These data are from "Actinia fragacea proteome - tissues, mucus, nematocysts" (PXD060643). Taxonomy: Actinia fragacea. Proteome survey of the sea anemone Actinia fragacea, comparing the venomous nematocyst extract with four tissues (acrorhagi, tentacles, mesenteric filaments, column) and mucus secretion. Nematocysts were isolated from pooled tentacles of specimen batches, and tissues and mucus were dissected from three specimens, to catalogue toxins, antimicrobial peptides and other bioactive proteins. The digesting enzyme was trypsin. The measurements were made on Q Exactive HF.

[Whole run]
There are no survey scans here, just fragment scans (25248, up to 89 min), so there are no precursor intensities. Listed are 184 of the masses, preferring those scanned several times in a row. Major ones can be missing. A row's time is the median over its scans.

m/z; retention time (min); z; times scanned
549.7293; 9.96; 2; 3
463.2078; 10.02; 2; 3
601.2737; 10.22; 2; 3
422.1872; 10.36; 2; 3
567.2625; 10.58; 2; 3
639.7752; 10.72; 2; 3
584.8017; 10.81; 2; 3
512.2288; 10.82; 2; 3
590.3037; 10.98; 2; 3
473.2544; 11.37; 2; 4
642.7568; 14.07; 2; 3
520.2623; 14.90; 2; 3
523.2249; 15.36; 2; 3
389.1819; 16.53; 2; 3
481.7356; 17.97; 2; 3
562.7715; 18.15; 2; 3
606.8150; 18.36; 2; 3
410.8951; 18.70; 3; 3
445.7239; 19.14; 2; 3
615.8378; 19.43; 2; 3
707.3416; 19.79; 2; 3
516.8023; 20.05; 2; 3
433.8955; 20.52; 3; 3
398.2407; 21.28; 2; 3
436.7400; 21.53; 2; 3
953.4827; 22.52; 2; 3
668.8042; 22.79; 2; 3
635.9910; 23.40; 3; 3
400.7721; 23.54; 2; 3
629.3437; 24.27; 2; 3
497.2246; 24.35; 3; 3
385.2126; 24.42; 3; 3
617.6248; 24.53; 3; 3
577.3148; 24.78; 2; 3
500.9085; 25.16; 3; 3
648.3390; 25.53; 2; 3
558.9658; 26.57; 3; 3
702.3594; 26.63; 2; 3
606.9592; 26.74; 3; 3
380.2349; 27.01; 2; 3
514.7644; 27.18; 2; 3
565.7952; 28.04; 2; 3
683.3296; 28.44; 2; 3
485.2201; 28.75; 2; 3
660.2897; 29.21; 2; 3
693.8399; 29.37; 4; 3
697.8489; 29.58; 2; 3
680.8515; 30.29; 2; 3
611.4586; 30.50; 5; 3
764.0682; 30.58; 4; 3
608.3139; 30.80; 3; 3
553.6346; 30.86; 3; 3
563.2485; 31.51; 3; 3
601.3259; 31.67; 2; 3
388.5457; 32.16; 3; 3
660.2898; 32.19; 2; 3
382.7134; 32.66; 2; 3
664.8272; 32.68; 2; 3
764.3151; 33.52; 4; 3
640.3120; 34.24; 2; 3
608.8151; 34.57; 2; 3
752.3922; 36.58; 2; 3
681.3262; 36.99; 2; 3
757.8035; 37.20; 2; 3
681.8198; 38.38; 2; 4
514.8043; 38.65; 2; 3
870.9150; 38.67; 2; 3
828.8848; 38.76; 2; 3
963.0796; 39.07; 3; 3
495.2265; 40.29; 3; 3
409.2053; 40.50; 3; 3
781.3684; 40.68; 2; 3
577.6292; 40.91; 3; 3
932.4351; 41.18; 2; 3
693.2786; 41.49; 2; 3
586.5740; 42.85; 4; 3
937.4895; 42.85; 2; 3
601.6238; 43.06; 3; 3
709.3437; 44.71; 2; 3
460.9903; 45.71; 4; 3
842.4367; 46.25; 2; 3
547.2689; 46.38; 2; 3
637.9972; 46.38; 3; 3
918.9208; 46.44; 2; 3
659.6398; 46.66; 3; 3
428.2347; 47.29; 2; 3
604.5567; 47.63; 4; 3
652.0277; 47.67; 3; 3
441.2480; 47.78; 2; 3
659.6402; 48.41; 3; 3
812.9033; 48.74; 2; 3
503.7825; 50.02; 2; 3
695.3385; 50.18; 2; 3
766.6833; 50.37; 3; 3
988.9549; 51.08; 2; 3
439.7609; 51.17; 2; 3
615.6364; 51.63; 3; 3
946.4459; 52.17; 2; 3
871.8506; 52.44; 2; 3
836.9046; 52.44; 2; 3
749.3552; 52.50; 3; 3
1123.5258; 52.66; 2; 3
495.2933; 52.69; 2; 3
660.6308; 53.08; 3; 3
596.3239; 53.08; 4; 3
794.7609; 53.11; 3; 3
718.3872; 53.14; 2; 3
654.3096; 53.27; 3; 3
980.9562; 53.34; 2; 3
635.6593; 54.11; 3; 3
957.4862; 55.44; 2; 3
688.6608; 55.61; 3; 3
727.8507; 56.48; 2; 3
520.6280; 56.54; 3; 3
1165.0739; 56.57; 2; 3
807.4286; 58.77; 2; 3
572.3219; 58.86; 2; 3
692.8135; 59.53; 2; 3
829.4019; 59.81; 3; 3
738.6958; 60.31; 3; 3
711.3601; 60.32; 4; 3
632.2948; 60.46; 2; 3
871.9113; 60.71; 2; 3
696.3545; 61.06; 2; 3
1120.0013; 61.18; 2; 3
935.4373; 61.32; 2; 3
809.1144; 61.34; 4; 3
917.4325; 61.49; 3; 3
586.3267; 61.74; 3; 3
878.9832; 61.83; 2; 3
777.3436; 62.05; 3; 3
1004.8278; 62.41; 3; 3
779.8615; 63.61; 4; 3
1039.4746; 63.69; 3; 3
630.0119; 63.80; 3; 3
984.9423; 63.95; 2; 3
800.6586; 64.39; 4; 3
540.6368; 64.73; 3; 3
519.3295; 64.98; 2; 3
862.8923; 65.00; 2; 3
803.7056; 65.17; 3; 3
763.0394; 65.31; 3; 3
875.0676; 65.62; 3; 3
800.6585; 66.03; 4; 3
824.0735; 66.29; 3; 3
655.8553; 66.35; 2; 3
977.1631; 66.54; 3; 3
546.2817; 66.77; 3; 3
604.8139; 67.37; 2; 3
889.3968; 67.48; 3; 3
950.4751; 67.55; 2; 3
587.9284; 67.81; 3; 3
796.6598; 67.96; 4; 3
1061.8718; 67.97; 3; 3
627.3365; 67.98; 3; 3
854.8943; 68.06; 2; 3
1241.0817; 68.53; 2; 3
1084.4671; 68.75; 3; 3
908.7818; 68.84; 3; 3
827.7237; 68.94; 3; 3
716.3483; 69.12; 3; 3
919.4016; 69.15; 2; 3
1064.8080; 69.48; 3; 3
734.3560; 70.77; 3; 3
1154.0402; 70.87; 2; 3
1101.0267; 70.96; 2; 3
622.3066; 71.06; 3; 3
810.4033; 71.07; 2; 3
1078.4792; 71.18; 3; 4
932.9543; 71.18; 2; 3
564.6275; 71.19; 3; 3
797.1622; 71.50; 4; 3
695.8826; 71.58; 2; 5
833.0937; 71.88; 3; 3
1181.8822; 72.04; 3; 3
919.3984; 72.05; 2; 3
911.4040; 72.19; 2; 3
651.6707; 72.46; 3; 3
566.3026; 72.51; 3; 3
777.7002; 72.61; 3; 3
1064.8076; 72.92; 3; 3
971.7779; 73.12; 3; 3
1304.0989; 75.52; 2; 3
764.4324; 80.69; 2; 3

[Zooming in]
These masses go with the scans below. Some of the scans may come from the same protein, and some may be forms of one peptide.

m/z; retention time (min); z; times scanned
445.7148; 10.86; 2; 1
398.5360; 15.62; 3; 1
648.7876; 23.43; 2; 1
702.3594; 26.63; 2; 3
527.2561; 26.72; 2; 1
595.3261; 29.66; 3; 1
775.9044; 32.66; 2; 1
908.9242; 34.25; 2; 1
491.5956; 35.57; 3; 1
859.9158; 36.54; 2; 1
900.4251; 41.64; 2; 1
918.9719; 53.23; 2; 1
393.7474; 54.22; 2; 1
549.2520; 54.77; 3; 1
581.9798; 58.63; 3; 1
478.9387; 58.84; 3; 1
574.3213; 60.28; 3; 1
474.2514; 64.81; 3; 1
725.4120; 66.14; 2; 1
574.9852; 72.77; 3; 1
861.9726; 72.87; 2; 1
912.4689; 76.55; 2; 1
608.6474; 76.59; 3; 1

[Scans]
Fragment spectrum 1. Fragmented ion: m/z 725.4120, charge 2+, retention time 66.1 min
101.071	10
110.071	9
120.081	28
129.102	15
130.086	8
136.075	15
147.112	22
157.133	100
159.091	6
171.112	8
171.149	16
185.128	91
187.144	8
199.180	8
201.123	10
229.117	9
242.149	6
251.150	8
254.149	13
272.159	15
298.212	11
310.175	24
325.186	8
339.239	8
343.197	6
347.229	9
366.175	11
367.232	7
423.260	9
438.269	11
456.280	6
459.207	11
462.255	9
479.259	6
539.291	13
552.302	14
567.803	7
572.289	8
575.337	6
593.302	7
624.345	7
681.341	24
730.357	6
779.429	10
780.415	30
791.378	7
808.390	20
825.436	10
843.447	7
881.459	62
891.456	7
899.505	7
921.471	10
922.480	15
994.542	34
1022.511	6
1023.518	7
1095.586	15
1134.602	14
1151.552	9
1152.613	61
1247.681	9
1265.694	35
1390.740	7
Proposed peptides:
1. AILGTLTVEEIYK | 99%
Fragment matches: a2+ = 157.133, b2+ = 185.128, y7+ = 881.459, y10+ = 1152.613, y11+ = 1265.694, y8+ = 994.542, y6+ = 780.415, y2+ = 310.175, y5+ = 681.341, y1+ = 147.112, int(LGT) = 272.159, y9+ = 1095.586, y1-H2O+ = 129.102, Y immonium = 136.075, y4+ = 552.302, y10-H2O+ = 1134.602, int(LGT-H2O) = 254.149, y9-H2O++ = 539.291, b3+ = 298.212, b5-H2O+ = 438.269, int(TVEE) = 459.207, int(TV) = 201.123, int(VE) = 229.117, y3+ = 423.260, y11-H2O+ = 1247.681, int(LG) = 171.112, y1-NH3+ = 130.086, y10-H2O++ = 567.803, y11-H2O++ = 624.345, b5+ = 456.280
Probable co-eluting peptide: LHDINSQLVEDQGFLDSLK [z=3] - b2+ = 251.150, y3+ = 347.229, b3+ = 366.175, y4+ = 462.255, b4+ = 479.259, y5+ = 575.337, b5+ = 593.302, y7+ = 779.429, b7+ = 808.390, b8+ = 921.471, y9+ = 1022.511, y10+ = 1151.552

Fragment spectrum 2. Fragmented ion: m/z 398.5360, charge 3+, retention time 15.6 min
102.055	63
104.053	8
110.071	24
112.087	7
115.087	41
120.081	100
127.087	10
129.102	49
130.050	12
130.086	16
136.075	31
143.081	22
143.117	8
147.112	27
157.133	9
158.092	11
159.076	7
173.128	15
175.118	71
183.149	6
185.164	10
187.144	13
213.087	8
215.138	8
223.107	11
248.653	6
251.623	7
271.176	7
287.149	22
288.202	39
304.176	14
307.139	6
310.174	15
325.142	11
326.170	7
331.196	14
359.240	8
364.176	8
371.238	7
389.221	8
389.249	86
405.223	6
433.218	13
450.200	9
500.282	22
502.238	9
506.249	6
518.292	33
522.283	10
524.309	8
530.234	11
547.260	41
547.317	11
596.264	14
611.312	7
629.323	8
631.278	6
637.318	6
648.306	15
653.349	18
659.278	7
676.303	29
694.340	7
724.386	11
Proposed peptides:
1. FRENEETLR | 99%
Fragment matches: F immonium = 120.081, y3+ = 389.249, y1+ = 175.118, E immonium = 102.055, b4+ = 547.260, y2+ = 288.202, y4+ = 518.292, b5+ = 676.303, y4-H2O+ = 500.282, b2-NH3+ = 287.149, a5+ = 648.306, b2+ = 304.176, int(TL-CO) = 187.144, b3+ = 433.218, b4-NH3+ = 530.234, y1-NH3+ = 158.092, int(TL) = 215.138, y5-H2O+ = 629.323, b5-NH3+ = 659.278, y3-H2O+ = 371.238, R-NH3 immonium = 112.087, y2-NH3+ = 271.176, a3+ = 405.223

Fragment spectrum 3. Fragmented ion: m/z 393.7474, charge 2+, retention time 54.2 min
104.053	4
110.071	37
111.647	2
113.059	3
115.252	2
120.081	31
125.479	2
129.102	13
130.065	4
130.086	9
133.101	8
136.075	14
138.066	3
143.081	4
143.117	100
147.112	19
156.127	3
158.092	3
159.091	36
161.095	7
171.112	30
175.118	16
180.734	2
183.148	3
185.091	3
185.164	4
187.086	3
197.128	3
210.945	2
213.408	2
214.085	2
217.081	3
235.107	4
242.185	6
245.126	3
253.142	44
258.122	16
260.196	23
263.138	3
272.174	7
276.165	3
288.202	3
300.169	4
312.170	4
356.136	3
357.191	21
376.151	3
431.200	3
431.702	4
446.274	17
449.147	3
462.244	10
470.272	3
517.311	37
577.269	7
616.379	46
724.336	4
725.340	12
Proposed peptides:
1. GLVAWLK | 98%
Fragment matches: a2+ = 143.117, y5+ = 616.379, y4+ = 517.311, W immonium = 159.091, b2+ = 171.112, y2+ = 260.196, int(VAW) = 357.191, y1+ = 147.112, y3+ = 446.274, int(AW) = 258.122, y1-H2O+ = 129.102, y1-NH3+ = 130.086, int(WL-CO) = 272.174, a3+ = 242.185, int(WL) = 300.169, int(LVAW) = 470.272

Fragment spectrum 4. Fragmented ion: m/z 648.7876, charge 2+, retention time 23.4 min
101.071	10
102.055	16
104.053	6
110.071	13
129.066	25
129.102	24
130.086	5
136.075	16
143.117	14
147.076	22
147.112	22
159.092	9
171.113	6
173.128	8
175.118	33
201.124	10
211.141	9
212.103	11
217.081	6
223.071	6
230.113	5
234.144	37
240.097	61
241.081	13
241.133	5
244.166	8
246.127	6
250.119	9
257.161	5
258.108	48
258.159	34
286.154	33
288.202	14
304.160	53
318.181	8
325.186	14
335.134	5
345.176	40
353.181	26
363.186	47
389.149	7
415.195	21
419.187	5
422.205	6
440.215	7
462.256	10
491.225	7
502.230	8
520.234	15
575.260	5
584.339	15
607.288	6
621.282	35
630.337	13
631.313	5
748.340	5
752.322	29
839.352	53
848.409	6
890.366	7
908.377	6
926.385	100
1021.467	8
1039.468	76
Proposed peptides:
1. EQLSSMTTDER | 99%
Fragment matches: y8+ = 926.385, y9+ = 1039.468, b2-H2O+ = 240.097, y7+ = 839.352, y2+ = 304.160, b2+ = 258.108, y5+ = 621.282, y1+ = 175.118, y6+ = 752.322, b3-H2O+ = 353.181, a1+ = 102.055, y4+ = 520.234, b2-NH3+ = 241.081, Q immonium = 101.071, int(LS) = 201.124, int(LS-CO) = 173.128, y9-H2O+ = 1021.467, b4-H2O+ = 440.215, y8-H2O+ = 908.377, M immonium = 104.053, int(TD) = 217.081, y10-H2O++ = 575.260, a2+ = 230.113, y3+ = 419.187

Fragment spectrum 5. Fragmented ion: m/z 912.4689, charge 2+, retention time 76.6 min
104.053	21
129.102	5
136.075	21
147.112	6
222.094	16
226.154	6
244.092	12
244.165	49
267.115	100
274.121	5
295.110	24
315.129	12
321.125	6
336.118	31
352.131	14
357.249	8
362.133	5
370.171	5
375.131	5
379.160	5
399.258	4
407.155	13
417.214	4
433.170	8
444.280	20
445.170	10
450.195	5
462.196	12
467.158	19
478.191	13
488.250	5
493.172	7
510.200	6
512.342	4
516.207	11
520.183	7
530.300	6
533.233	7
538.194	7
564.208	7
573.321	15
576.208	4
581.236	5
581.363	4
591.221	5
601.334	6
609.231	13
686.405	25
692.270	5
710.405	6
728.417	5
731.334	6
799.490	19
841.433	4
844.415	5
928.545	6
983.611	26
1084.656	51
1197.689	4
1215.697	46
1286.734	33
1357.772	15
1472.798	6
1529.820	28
Proposed peptides:
1. MYGDAAMTALILESLPK | 99%
Fragment matches: a2+ = 267.115, y10+ = 1084.656, y2+ = 244.165, y11+ = 1215.697, y12+ = 1286.734, int(YGD) = 336.118, y15+ = 1529.820, y9+ = 983.611, y6+ = 686.405, b2+ = 295.110, M immonium = 104.053, Y immonium = 136.075, y4+ = 444.280, y7+ = 799.490, b4+ = 467.158, y5+ = 573.321, y13+ = 1357.772, b3+ = 352.131, b6+ = 609.231, int(YGDA) = 407.155, int(GDAA) = 315.129, int(GDA) = 244.092, y3+ = 357.249, b5+ = 538.194, b5-H2O+ = 520.183, y14+ = 1472.798, y2-H2O+ = 226.154, a5+ = 510.200, y1+ = 147.112, a6+ = 581.236, y1-H2O+ = 129.102, b6-H2O+ = 591.221, int(AAM) = 274.121, int(TALI) = 399.258, int(MTAL) = 417.214, y11-H2O+ = 1197.689

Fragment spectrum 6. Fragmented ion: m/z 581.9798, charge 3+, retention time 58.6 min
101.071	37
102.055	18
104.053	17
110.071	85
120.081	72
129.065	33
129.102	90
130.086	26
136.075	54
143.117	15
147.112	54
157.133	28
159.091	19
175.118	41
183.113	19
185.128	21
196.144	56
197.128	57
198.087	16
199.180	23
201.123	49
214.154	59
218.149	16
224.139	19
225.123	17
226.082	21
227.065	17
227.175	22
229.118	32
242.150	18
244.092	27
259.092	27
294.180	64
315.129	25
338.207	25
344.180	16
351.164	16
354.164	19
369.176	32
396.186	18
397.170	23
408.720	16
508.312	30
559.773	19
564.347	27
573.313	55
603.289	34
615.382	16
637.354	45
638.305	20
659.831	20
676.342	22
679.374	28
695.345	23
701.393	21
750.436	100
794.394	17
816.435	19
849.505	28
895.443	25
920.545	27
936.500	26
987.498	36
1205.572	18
Proposed peptides:
1. QILALSMGNHDLYIR | 99%
Fragment matches: H immonium = 110.071, a2+ = 214.154, Y immonium = 136.075, y1+ = 175.118, a1+ = 101.071, y8+ = 987.498, y10++ = 603.289, y5+ = 679.374, y4+ = 564.347, b3-NH3+ = 338.207, y12++ = 695.345, y11++ = 659.831, y6+ = 816.435, y9++ = 559.773, b2-H2O+ = 224.139, y10+ = 1205.572, b2+ = 242.150, b2-NH3+ = 225.123, M immonium = 104.053, y6++ = 408.720

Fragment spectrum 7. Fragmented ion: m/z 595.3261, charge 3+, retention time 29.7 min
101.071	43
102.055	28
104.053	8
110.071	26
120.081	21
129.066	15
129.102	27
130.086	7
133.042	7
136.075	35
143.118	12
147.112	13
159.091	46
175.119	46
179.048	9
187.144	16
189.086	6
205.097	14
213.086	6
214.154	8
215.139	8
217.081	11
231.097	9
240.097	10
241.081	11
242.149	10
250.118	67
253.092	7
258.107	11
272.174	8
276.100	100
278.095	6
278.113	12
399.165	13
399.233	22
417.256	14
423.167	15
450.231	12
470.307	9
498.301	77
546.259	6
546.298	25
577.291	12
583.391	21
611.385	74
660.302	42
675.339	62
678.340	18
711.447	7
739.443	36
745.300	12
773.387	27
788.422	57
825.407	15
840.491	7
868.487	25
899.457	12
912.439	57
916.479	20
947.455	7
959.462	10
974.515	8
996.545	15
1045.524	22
Proposed peptides:
1. RIEVLQEQLEENKR | 99%
Fragment matches: b4+ = 498.301, b5+ = 611.385, y5+ = 675.339, y6+ = 788.422, y1+ = 175.119, Q immonium = 101.071, b6+ = 739.443, E immonium = 102.055, y4+ = 546.298, b7+ = 868.487, b3+ = 399.233, y8+ = 1045.524, a5+ = 583.391, y7+ = 916.479, b8+ = 996.545, y3+ = 417.256, y7-NH3++ = 450.231, y7-NH3+ = 899.457, a4+ = 470.307, a7+ = 840.491, a6+ = 711.447

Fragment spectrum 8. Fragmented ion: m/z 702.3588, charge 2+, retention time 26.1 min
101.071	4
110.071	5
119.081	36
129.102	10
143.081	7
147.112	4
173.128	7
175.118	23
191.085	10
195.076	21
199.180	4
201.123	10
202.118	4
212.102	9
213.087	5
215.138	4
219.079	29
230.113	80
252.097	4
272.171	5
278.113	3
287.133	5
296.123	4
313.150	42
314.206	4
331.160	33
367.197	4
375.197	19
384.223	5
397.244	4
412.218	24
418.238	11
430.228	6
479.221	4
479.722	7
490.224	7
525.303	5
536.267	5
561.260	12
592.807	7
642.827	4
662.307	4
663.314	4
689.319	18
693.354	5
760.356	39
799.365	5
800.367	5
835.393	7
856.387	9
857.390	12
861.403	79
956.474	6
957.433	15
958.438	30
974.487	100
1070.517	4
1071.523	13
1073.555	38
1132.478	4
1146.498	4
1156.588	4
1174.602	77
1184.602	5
Proposed peptides:
1. TQTVLTAQADAER | 99%
Fragment matches: y9+ = 974.487, b2+ = 230.113, y8+ = 861.403, y11+ = 1174.602, b3-H2O+ = 313.150, y7+ = 760.356, y10+ = 1073.555, b3+ = 331.160, b4-H2O+ = 412.218, y1+ = 175.118, y3+ = 375.197, y6+ = 689.319, y5+ = 561.260, int(TV) = 201.123, b2-H2O+ = 212.102, int(TV-CO) = 173.128, y4+ = 490.224, b4+ = 430.228, y9-H2O+ = 956.474, y2-NH3+ = 287.133, b5-H2O+ = 525.303, prec-H2O++ = 693.354, b2-NH3+ = 213.087, y11-H2O+ = 1156.588, a2+ = 202.118, Q immonium = 101.071, int(LT) = 215.138, y12-H2O++ = 642.827, int(TVL) = 314.206

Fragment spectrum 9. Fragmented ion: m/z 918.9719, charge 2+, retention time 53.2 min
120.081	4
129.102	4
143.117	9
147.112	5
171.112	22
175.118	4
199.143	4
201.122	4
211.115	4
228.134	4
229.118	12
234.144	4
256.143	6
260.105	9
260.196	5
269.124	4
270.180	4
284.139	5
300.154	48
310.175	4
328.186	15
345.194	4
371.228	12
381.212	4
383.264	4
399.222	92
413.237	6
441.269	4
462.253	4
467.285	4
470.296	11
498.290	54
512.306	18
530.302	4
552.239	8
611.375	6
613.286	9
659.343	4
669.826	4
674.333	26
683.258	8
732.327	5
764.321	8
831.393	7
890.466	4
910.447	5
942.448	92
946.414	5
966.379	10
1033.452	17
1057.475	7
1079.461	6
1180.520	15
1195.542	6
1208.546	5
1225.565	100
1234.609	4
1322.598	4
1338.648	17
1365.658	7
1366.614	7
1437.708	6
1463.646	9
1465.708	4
Proposed peptides:
1. AVEVVIPADPGNPDSDIK at M+1 | 99%
Fragment matches: y12+ = 1225.565, b4+ = 399.222, y9+ = 942.448, b5+ = 498.290, b3+ = 300.154, y6+ = 674.333, b2+ = 171.112, y13+ = 1338.648, int(VEV) = 328.186, a4+ = 371.228, int(VE) = 229.118, a5+ = 470.296, a2+ = 143.117, y12++ = 613.286, int(PADPGN) = 552.239, y10+ = 1057.475, b6+ = 611.375, y14+ = 1437.708, y1+ = 147.112, y12-NH3+ = 1208.546, y2+ = 260.196, y4+ = 462.253, int(VV) = 199.143, b4-H2O+ = 381.212, int(VE-CO) = 201.122, y13++ = 669.826, int(EVVI) = 441.269, int(PGN) = 269.124, y1-H2O+ = 129.102, int(VEV-H2O) = 310.175

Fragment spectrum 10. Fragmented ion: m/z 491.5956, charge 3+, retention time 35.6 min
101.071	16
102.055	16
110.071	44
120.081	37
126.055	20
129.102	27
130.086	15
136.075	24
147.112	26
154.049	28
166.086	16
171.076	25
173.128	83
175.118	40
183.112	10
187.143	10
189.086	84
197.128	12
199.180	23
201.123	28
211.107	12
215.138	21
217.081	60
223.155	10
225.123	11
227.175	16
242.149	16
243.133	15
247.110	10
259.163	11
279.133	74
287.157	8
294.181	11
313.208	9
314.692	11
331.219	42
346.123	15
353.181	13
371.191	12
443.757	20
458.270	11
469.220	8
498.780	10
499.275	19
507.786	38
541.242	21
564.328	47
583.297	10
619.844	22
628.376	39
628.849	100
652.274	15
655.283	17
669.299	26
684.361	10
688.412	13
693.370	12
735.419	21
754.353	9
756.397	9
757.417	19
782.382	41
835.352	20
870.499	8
Proposed peptides:
1. SEEIQIEVVDRR | 99%
Fragment matches: y10++ = 628.849, a2+ = 189.086, b2+ = 217.081, y9++ = 564.328, y2+ = 331.219, y1+ = 175.118, y8++ = 507.786, y10-H2O++ = 619.844, y7++ = 443.757, y8-NH3++ = 499.275, E immonium = 102.055, Q immonium = 101.071, b3+ = 346.123, int(EIQ-H2O) = 353.181, int(EIQ) = 371.191, y11++ = 693.370, y8-H2O++ = 498.780, y11-H2O++ = 684.361, y6-NH3+ = 756.397, y2-H2O+ = 313.208

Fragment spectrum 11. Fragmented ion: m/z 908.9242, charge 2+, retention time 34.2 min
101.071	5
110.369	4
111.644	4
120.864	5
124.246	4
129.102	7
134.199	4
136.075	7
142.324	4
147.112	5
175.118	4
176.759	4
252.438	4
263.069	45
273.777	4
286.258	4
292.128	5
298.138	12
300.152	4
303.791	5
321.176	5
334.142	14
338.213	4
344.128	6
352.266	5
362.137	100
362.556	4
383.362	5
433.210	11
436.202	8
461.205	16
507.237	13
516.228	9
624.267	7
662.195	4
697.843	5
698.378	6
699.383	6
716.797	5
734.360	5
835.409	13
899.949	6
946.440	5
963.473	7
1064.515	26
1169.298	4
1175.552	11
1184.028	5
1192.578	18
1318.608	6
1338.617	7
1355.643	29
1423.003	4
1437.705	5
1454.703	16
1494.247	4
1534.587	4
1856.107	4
Proposed peptides:
1. M(ox)DVVYQTQTNIADSSK at M+1 | 99%
Fragment matches: b3+ = 362.137, b2+ = 263.069, y12+ = 1355.643, y10+ = 1064.515, y11+ = 1192.578, b4+ = 461.205, y13+ = 1454.703, a3+ = 334.142, y5+ = 507.237, y8+ = 835.409, b3-CH4SO+ = 298.138, a4+ = 433.210, y11-NH3+ = 1175.552, y4+ = 436.202, Y immonium = 136.075, b5+ = 624.267, y1-H2O+ = 129.102, y9+ = 963.473, y12-NH3+ = 1338.617, b3-H2O+ = 344.128, y9-NH3+ = 946.440, y7+ = 734.360, y3+ = 321.176, y1+ = 147.112, int(YQ) = 292.128, Q immonium = 101.071, int(IAD) = 300.152

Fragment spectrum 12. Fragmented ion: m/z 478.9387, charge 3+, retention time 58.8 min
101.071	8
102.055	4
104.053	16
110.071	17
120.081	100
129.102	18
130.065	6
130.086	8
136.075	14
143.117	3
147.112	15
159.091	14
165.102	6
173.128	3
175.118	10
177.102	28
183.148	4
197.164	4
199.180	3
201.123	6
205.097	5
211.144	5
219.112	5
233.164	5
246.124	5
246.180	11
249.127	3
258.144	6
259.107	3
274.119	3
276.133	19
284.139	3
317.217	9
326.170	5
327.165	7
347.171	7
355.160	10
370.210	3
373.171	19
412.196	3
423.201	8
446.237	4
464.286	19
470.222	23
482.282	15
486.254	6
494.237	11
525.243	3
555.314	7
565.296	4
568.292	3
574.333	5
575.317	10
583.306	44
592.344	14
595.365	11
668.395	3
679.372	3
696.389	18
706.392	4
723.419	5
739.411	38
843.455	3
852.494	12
Proposed peptides:
1. KEDPLLFQFAVK | 99%
Fragment matches: F immonium = 120.081, b5+ = 583.306, y6+ = 739.411, b4+ = 470.222, y4+ = 464.286, b3+ = 373.171, int(FQ) = 276.133, y1-H2O+ = 129.102, b6+ = 696.389, y1+ = 147.112, y5+ = 592.344, y7+ = 852.494, y2+ = 246.180, int(FQFA) = 494.237, b3-H2O+ = 355.160, y5-NH3+ = 575.317, y3+ = 317.217, int(FQF) = 423.201, y1-NH3+ = 130.086, Q immonium = 101.071, int(QFA) = 347.171, a5+ = 555.314, b2+ = 258.144, int(DPL) = 326.170, int(FA) = 219.112, int(PL) = 211.144, b5-H2O+ = 565.296, E immonium = 102.055, int(PL-CO) = 183.148, int(QFAV) = 446.237, a6+ = 668.395, y6++ = 370.210, b7+ = 843.455

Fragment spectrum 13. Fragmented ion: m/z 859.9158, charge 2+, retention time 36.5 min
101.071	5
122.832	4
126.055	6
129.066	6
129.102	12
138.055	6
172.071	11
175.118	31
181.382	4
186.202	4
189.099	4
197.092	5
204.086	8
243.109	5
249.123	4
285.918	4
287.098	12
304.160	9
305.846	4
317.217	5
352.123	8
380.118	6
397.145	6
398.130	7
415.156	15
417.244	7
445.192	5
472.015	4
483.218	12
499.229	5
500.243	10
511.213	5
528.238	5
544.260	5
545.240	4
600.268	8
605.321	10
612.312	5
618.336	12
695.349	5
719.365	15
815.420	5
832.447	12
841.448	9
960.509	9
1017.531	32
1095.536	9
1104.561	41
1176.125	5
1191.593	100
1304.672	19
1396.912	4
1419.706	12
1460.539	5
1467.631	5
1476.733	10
Proposed peptides:
1. GANGDISSGQLNSTLER | 99%
Fragment matches: y11+ = 1191.593, y10+ = 1104.561, y9+ = 1017.531, y1+ = 175.118, y12+ = 1304.672, b5+ = 415.156, y6+ = 719.365, y7+ = 832.447, y13+ = 1419.706, int(NGD) = 287.098, int(NG) = 172.071, y5+ = 605.321, y14+ = 1476.733, a6+ = 500.243, y8+ = 960.509, y2+ = 304.160, b5-NH3+ = 398.130, y3+ = 417.244, b2+ = 129.066, b5-H2O+ = 397.145, y7-NH3+ = 815.420, b6-NH3+ = 511.213, b6+ = 528.238, a2+ = 101.071, b3+ = 243.109

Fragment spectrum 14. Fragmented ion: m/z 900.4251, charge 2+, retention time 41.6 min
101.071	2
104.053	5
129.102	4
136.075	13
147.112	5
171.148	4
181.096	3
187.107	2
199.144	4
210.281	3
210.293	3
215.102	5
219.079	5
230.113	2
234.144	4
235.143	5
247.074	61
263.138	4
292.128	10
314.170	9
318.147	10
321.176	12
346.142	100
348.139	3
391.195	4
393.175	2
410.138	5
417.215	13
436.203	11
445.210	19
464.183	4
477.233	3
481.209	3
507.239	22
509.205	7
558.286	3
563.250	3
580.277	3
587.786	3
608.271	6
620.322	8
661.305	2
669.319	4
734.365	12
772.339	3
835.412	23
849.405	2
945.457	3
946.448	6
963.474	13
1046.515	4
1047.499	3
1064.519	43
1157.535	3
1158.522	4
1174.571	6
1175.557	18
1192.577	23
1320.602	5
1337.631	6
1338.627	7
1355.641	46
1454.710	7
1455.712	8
Proposed peptides:
1. MDVVYQTQTNIADSSK | 99%
Fragment matches: b3+ = 346.142, b2+ = 247.074, y12+ = 1355.641, y10+ = 1064.519, y11+ = 1192.577, y8+ = 835.412, y5+ = 507.239, b4+ = 445.210, y11-NH3+ = 1175.557, y9+ = 963.474, a4+ = 417.215, Y immonium = 136.075, y7+ = 734.365, y3+ = 321.176, y4+ = 436.203, int(YQ) = 292.128, a3+ = 318.147, int(DVV) = 314.170, y13+ isotope = 1455.712, y6+ = 620.322, y13+ = 1454.710, y12-H2O+ isotope = 1338.627, y12-H2O+ = 1337.631, y9-NH3+ = 946.448, b5+ = 608.271, y11-H2O+ = 1174.571, int(DV) = 215.102, int(VY-CO) = 235.143, y1+ = 147.112, M immonium = 104.053, a2+ = 219.079, int(VYQ) = 391.195, y2+ = 234.144, int(VV-CO) = 171.148, y10-H2O+ = 1046.515, y12-H2O++ = 669.319, y1-H2O+ = 129.102, int(VV) = 199.144, int(VY) = 263.138, int(DVVY) = 477.233, y11-H2O++ = 587.786, a5+ = 580.277, y9-H2O+ = 945.457, y10-NH3+ = 1047.499, int(YQT) = 393.175, int(QT) = 230.113, Q immonium = 101.071, int(DV-CO) = 187.107

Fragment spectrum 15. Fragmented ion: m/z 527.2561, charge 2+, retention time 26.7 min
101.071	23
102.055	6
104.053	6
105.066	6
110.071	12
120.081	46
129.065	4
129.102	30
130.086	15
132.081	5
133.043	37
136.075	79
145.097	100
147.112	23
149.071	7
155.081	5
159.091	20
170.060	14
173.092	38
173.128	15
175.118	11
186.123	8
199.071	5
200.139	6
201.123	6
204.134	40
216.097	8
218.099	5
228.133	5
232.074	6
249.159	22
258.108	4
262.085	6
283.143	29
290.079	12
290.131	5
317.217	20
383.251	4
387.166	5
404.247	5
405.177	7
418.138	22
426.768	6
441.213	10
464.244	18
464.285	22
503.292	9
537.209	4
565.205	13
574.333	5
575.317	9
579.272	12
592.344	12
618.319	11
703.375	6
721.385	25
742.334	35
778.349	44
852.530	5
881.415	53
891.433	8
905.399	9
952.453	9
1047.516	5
Proposed peptides:
1. TAC(cam)EQFLGK | 99%
Fragment matches: a2+ = 145.097, y7+ = 881.415, F immonium = 120.081, y2+ = 204.134, b2+ = 173.092, C(cam) immonium = 133.043, y1-H2O+ = 129.102, y6+ = 721.385, y1+ = 147.112, Q immonium = 101.071, y4+ = 464.285, int(C(cam)EQ) = 418.138, y3+ = 317.217, y1-NH3+ = 130.086, int(C(cam)EQF) = 565.205, y5+ = 592.344, int(C(cam)E) = 290.079, y7++ = 441.213, y5-NH3+ = 575.317, y8+ = 952.453, y2-H2O+ = 186.123, int(EQF) = 405.177, y6-H2O+ = 703.375, int(C(cam)E-CO) = 262.085, E immonium = 102.055, int(AC(cam)) = 232.074, int(EQF-H2O) = 387.166, b2-H2O+ = 155.081, int(EQ) = 258.108

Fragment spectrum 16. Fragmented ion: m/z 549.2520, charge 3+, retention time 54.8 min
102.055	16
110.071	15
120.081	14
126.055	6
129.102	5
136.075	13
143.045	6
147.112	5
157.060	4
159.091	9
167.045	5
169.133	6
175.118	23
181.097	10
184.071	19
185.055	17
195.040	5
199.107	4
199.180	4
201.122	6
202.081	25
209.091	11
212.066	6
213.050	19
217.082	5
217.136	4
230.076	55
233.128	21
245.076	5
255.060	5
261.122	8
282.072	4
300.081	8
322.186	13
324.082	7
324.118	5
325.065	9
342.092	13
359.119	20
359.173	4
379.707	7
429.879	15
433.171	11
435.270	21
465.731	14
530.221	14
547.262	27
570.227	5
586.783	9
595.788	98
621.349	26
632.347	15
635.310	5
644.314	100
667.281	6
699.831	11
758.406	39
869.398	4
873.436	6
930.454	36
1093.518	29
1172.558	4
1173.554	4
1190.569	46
Proposed peptides: unidentified

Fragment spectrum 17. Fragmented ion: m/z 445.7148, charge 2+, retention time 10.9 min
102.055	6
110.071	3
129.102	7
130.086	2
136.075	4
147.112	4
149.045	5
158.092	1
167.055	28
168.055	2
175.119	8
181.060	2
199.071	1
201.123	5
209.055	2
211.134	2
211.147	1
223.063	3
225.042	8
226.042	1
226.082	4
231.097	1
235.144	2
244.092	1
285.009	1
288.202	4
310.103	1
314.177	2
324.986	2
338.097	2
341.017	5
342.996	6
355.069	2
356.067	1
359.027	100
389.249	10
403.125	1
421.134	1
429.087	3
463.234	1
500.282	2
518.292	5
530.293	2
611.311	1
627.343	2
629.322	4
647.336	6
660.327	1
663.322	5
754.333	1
Relative to scan 2, the neutral mass is about 303.17 Da lighter. The peaks in common include that scan's y1+, y2+, y3+ and y4+. Shifted by that mass: that scan's b4+ to 244.092 (b2+ here).
Proposed peptides:
1. ENEETLR | 99%
Fragment matches: y3+ = 389.249, y1+ = 175.119, y5+ = 647.336, a1+ = 102.055, y4+ = 518.292, y2+ = 288.202, b2-H2O+ = 226.082, y5-H2O+ = 629.322, y4-H2O+ = 500.282, b2+ = 244.092, y1-NH3+ = 158.092

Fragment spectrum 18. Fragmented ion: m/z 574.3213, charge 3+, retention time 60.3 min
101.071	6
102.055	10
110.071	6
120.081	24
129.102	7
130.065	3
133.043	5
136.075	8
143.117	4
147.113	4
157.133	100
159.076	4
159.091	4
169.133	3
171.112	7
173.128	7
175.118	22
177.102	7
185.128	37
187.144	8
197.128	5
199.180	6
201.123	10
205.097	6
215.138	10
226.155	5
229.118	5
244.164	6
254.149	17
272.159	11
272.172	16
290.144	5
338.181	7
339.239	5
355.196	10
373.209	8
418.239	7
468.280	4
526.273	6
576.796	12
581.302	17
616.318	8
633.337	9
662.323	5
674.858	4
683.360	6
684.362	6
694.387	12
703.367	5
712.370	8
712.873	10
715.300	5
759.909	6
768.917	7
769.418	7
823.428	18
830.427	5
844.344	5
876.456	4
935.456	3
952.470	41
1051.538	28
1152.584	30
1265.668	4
Compared with scan 1, this peptide measures about 271.13 Da heavier. The peaks in common include that scan's b2+. Shifted by that mass: scan 1's y1+ to 418.239 (y3+ here), y2+ to 581.302 (y4+ here), y3+ to 694.387 (y5+ here), y4+ to 823.428 (y6+ here), y5+ to 952.470 (y7+ here).
Proposed peptides:
1. AILGTLTVEEIYKDR | 99%
Fragment matches: a2+ = 157.133, y7+ = 952.470, b2+ = 185.128, y9+ = 1152.584, y8+ = 1051.538, y1+ = 175.118, y6+ = 823.428, y4+ = 581.302, int(LGT-H2O) = 254.149, y5+ = 694.387, y9++ = 576.796, int(LGT) = 272.159, E immonium = 102.055, int(TL) = 215.138, y12++ isotope = 712.873, int(TV) = 201.123, y10++ = 633.337, Y immonium = 136.075, int(GTLT) = 373.209, y12++ = 712.370, int(TL-CO) = 187.144, y13++ isotope = 769.418, int(TV-CO) = 173.128, y3+ = 418.239, y13++ = 768.917, int(LG) = 171.112, y13-H2O++ = 759.909, y8++ = 526.273, int(TL-H2O) = 197.128, y12-H2O++ = 703.367, y2+ = 290.144, int(VE) = 229.118, y10+ = 1265.668, int(GT) = 159.076, y11-H2O++ = 674.858, int(LG-CO) = 143.117

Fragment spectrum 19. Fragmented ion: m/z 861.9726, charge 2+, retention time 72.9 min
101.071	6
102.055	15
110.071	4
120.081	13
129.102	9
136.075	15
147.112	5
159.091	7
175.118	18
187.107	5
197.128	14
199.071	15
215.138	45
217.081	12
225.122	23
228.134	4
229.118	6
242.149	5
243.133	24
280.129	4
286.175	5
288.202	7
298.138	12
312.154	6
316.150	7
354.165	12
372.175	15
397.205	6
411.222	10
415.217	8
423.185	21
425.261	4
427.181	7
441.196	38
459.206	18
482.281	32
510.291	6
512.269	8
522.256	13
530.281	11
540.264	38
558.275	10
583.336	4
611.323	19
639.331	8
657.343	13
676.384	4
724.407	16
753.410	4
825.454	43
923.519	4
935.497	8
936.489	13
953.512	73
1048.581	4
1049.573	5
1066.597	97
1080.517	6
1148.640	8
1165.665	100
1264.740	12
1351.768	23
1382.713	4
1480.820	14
Proposed peptides:
1. EIESVVLQTLEGHLR | 99%
Fragment matches: y10+ = 1165.665, y9+ = 1066.597, y8+ = 953.512, a2+ = 215.138, y7+ = 825.454, b4-H2O+ = 441.196, b5-H2O+ = 540.264, y4+ = 482.281, b2+ = 243.133, b2-H2O+ = 225.122, y12+ = 1351.768, y5+ = 611.323, y1+ = 175.118, b4+ = 459.206, y6+ = 724.407, int(ES-H2O) = 199.071, b3+ = 372.175, a1+ = 102.055, y13+ = 1480.820, b6+ = 657.343, y8-NH3+ = 936.489, int(ESV-H2O) = 298.138, y11+ = 1264.740, b3-H2O+ = 354.165, int(ES) = 217.081, a5+ = 530.281, b5+ = 558.275, y8-H2O+ = 935.497, b6-H2O+ = 639.331, y10-NH3+ = 1148.640, int(ESVV) = 415.217, y2+ = 288.202, int(ESV) = 316.150, Q immonium = 101.071, int(SV) = 187.107, int(LQ) = 242.149, y9-NH3+ = 1049.573, int(SVV) = 286.175, y12++ = 676.384, y10++ = 583.336, y3+ = 425.261, H immonium = 110.071, y9-H2O+ = 1048.581

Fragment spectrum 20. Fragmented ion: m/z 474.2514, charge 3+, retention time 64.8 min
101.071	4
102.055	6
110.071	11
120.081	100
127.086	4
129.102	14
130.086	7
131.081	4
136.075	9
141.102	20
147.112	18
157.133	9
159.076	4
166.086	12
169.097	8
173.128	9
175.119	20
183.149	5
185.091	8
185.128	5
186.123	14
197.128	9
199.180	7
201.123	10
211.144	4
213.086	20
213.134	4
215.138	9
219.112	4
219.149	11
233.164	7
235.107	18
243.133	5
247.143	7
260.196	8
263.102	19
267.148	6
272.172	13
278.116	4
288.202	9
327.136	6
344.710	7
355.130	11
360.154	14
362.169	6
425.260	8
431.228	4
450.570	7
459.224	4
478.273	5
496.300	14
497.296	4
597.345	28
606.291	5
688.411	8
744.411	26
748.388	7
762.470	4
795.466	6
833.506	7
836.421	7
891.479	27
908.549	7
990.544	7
Proposed peptides:
1. APDFVFFTAHLR | 99%
Fragment matches: F immonium = 120.081, y5+ = 597.345, y7+ = 891.479, y6+ = 744.411, int(PD) = 213.086, a2+ = 141.102, y1+ = 175.119, int(DF) = 263.102, int(DF-CO) = 235.107, y4+ = 496.300, int(PDF) = 360.154, H immonium = 110.071, int(FV-CO) = 219.149, y2+ = 288.202, b2+ = 169.097, y3+ = 425.260, int(PD-CO) = 185.091, y11+++ = 450.570, y8+ = 990.544, int(FV) = 247.143, int(DFV) = 362.169, int(PDFVF) = 606.291, y3++ = 213.134, int(PDFV) = 459.224

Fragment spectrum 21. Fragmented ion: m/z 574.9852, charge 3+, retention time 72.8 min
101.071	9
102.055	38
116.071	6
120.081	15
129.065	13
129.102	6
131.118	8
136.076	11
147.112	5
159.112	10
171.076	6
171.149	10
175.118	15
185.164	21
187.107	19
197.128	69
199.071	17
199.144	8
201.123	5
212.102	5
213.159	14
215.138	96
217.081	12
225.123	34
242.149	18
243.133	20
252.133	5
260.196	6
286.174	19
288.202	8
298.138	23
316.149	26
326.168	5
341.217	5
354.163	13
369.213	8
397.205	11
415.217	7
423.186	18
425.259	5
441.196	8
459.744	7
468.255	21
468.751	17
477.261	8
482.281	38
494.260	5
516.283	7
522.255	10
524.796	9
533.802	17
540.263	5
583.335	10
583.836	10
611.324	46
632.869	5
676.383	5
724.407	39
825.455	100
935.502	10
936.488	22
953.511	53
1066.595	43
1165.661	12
Same neutral mass as scan 19, in a different charge state and at about the same time. Recurring here: that scan's y5+, y6+, y7+, y8+, y9+, y10+, y10++ and y12++.
Proposed peptides:
1. EIESVVLQTLEGHLR | 99%
Fragment matches: y7+ = 825.455, a2+ = 215.138, y8+ = 953.511, y5+ = 611.324, y9+ = 1066.595, y6+ = 724.407, a1+ = 102.055, y4+ = 482.281, b2-H2O+ = 225.123, int(ESV) = 316.149, int(ESV-H2O) = 298.138, y8-NH3+ = 936.488, int(VL-CO) = 185.164, y8-H2O++ = 468.255, b2+ = 243.133, int(SVV) = 286.174, int(SV) = 187.107, int(LQ) = 242.149, int(ES-H2O) = 199.071, y8-NH3++ = 468.751, y9++ = 533.802, y1+ = 175.118, int(VL) = 213.159, b3-H2O+ = 354.163, y10+ = 1165.661, int(ES) = 217.081, int(SV-CO) = 159.112, y8-H2O+ = 935.502, int(VV-CO) = 171.149, y10++ isotope = 583.836, y10++ = 583.335, Q immonium = 101.071, y9-H2O++ = 524.796, b4-H2O+ = 441.196, y2+ = 288.202, y8++ = 477.261, int(VV) = 199.144, int(ESVV) = 415.217, y11++ = 632.869, b5-H2O+ = 540.263, y3+ = 425.259, int(VLQ) = 341.217, y12++ = 676.383

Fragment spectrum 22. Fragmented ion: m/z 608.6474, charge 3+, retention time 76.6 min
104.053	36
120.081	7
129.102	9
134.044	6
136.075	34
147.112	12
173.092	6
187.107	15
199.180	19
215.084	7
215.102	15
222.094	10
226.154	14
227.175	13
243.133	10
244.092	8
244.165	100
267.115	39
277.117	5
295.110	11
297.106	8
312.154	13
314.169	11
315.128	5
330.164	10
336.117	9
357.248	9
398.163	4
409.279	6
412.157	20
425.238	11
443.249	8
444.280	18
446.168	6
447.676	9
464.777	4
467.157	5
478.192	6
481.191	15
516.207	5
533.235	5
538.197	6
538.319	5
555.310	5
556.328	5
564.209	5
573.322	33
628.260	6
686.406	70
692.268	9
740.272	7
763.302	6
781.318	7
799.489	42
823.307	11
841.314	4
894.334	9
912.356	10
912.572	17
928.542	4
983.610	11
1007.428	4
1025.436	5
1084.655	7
Same neutral mass as scan 5, at another charge and at about the same time. Shared peaks include scan 5's y2+, y3+, y4+, y5+, y6+, y7+, y9+ and y10+.
Proposed peptides:
1. MYGDAAMTALILESLPK | 99%
Fragment matches: y2+ = 244.165, y6+ = 686.406, y7+ = 799.489, a2+ = 267.115, M immonium = 104.053, Y immonium = 136.075, y5+ = 573.322, int(LI-CO) = 199.180, y4+ = 444.280, y8+ = 912.572, y2-H2O+ = 226.154, int(LI) = 227.175, int(LES-H2O) = 312.154, y1+ = 147.112, b8-H2O+ = 823.307, b2+ = 295.110, y9+ = 983.610, int(LE) = 243.133, int(LES) = 330.164, b9+ = 912.356, y3+ = 357.248, y1-H2O+ = 129.102, int(YGD) = 336.117, int(ILES) = 443.249, int(GDA) = 244.092, b7+ = 740.272, y10+ = 1084.655, b5+ = 538.197, int(TA) = 173.092, y5-H2O+ = 555.310, b10+ = 1025.436, b4+ = 467.157, int(GDAA) = 315.128, b8+ = 841.314, b10-H2O+ = 1007.428

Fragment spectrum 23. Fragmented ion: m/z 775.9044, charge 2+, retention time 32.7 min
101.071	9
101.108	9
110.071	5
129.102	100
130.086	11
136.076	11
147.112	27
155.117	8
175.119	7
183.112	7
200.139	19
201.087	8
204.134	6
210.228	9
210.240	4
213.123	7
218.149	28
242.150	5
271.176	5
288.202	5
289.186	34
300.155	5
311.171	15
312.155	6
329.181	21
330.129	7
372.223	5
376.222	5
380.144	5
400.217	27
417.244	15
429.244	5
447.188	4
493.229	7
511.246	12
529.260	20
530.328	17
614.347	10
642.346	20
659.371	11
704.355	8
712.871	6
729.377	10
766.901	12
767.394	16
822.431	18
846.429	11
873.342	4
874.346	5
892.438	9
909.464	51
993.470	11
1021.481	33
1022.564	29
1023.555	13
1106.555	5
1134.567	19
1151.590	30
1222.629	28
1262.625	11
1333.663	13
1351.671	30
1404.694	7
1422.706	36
Proposed peptides:
1. KAEAELSYELQAAK | 99%
Fragment matches: y1-H2O+ = 129.102, y8+ = 909.464, y13+ = 1422.706, y3+ = 289.186, b9+ = 1021.481, y12+ = 1351.671, y10+ = 1151.590, y2+ = 218.149, y11+ = 1222.629, y1+ = 147.112, b4+ = 400.217, b3+ = 329.181, b6+ = 642.346, b5+ = 529.260, b10+ = 1134.567, b2+ = 200.139, y7+ = 822.431, y5+ = 530.328, prec-NH3++ = 767.394, b3-H2O+ = 311.171, y4+ = 417.244, b12+ = 1333.663, b9++ = 511.246, prec-H2O++ = 766.901, y6+ = 659.371, b11+ = 1262.625, Y immonium = 136.076, y1-NH3+ = 130.086, b7+ = 729.377, a6+ = 614.347, a1+ = 101.108, Q immonium = 101.071, b8+ = 892.438, int(AE) = 201.087, int(ELSY) = 493.229, int(EAE) = 330.129, b2-NH3+ = 183.112, b13+ = 1404.694, b3-NH3+ = 312.155, y3-H2O+ = 271.176, int(LQ) = 242.150, a4+ = 372.223, int(SYE) = 380.144
Probable co-eluting peptide: ALDM(ox)IM(ox)AASGEQVGK [z=2] - y2+ = 204.134, b3+ = 300.155, b4+ = 447.188, y7+ = 704.355, y9+ = 846.429, y10+ = 993.470, y11+ = 1106.555

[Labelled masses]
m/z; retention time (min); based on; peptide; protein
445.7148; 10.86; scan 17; ENEETLR; Radixin-like (A0A6P8INX1)
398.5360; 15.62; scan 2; FRENEETLR; Radixin-like (A0A6P8INX1)
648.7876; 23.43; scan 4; EQLSSMTTDER; Radixin-like (A0A6P8INX1)
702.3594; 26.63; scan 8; TQTVLTAQADAER; Flotillin-2a-like (A0A6P8H8U5)
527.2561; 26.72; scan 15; TAC(cam)EQFLGK; Flotillin-2a-like (A0A6P8H8U5)
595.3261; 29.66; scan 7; RIEVLQEQLEENKR; Radixin-like (A0A6P8INX1)
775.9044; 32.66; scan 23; KAEAELSYELQAAK; Flotillin-2a-like (A0A6P8H8U5)
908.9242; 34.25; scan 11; M(ox)DVVYQTQTNIADSSK at M+1; Flotillin-2a-like (A0A6P8H8U5)
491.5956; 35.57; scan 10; SEEIQIEVVDRR; Flotillin-2a-like (A0A6P8H8U5)
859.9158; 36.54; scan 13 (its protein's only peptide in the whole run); GANGDISSGQLNSTLER; Acetyl-CoA carboxylase-like (A0A6P8J2P2) (rests on one peptide)
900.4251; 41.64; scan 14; MDVVYQTQTNIADSSK; Flotillin-2a-like (A0A6P8H8U5)
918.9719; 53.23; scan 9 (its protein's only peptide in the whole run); AVEVVIPADPGNPDSDIK at M+1; Acetyl-CoA carboxylase-like (A0A6P8J2P2) (rests on one peptide)
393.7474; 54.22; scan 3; GLVAWLK; Radixin-like (A0A6P8INX1)
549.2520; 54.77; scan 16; not assigned; -
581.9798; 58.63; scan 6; QILALSMGNHDLYIR; Radixin-like (A0A6P8INX1)
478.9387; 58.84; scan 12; KEDPLLFQFAVK; Radixin-like (A0A6P8INX1)
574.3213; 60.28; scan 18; AILGTLTVEEIYKDR; Flotillin-2a-like (A0A6P8H8U5)
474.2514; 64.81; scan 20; APDFVFFTAHLR; Radixin-like (A0A6P8INX1)
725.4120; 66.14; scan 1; AILGTLTVEEIYK; Flotillin-2a-like (A0A6P8H8U5)
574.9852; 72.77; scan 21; EIESVVLQTLEGHLR; Flotillin-2a-like (A0A6P8H8U5)
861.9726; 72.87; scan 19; EIESVVLQTLEGHLR; Flotillin-2a-like (A0A6P8H8U5)
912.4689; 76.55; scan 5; MYGDAAMTALILESLPK; Flotillin-2a-like (A0A6P8H8U5)
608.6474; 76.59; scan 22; MYGDAAMTALILESLPK; Flotillin-2a-like (A0A6P8H8U5)

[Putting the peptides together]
- Scans 1, 5, 8, 10, 11, 14, 15, 18, 19, 21, 22 and 23: 9 peptides of Flotillin-2a-like (LOC116288931, A0A6P8H8U5, Actinia tenebrosa). These scans cover residues 86-94, 98-127, 202-217, 234-247, 254-265, 306-318 and 350-366 of its 427 residues.
- Scans 2, 3, 4, 6, 7, 12, 17 and 20: 8 peptides of Radixin-like (LOC116303170, A0A6P8INX1, Actinia tenebrosa). These scans cover residues 54-60, 72-83, 262-273, 277-291, 328-336, 403-413 and 423-436 of its 543 residues.
- Scans 9 and 13: 2 peptides of Acetyl-CoA carboxylase-like (LOC116308041, A0A6P8J2P2, Actinia tenebrosa). These scans cover residues 1451-1468 and 1693-1709 of its 1813 residues.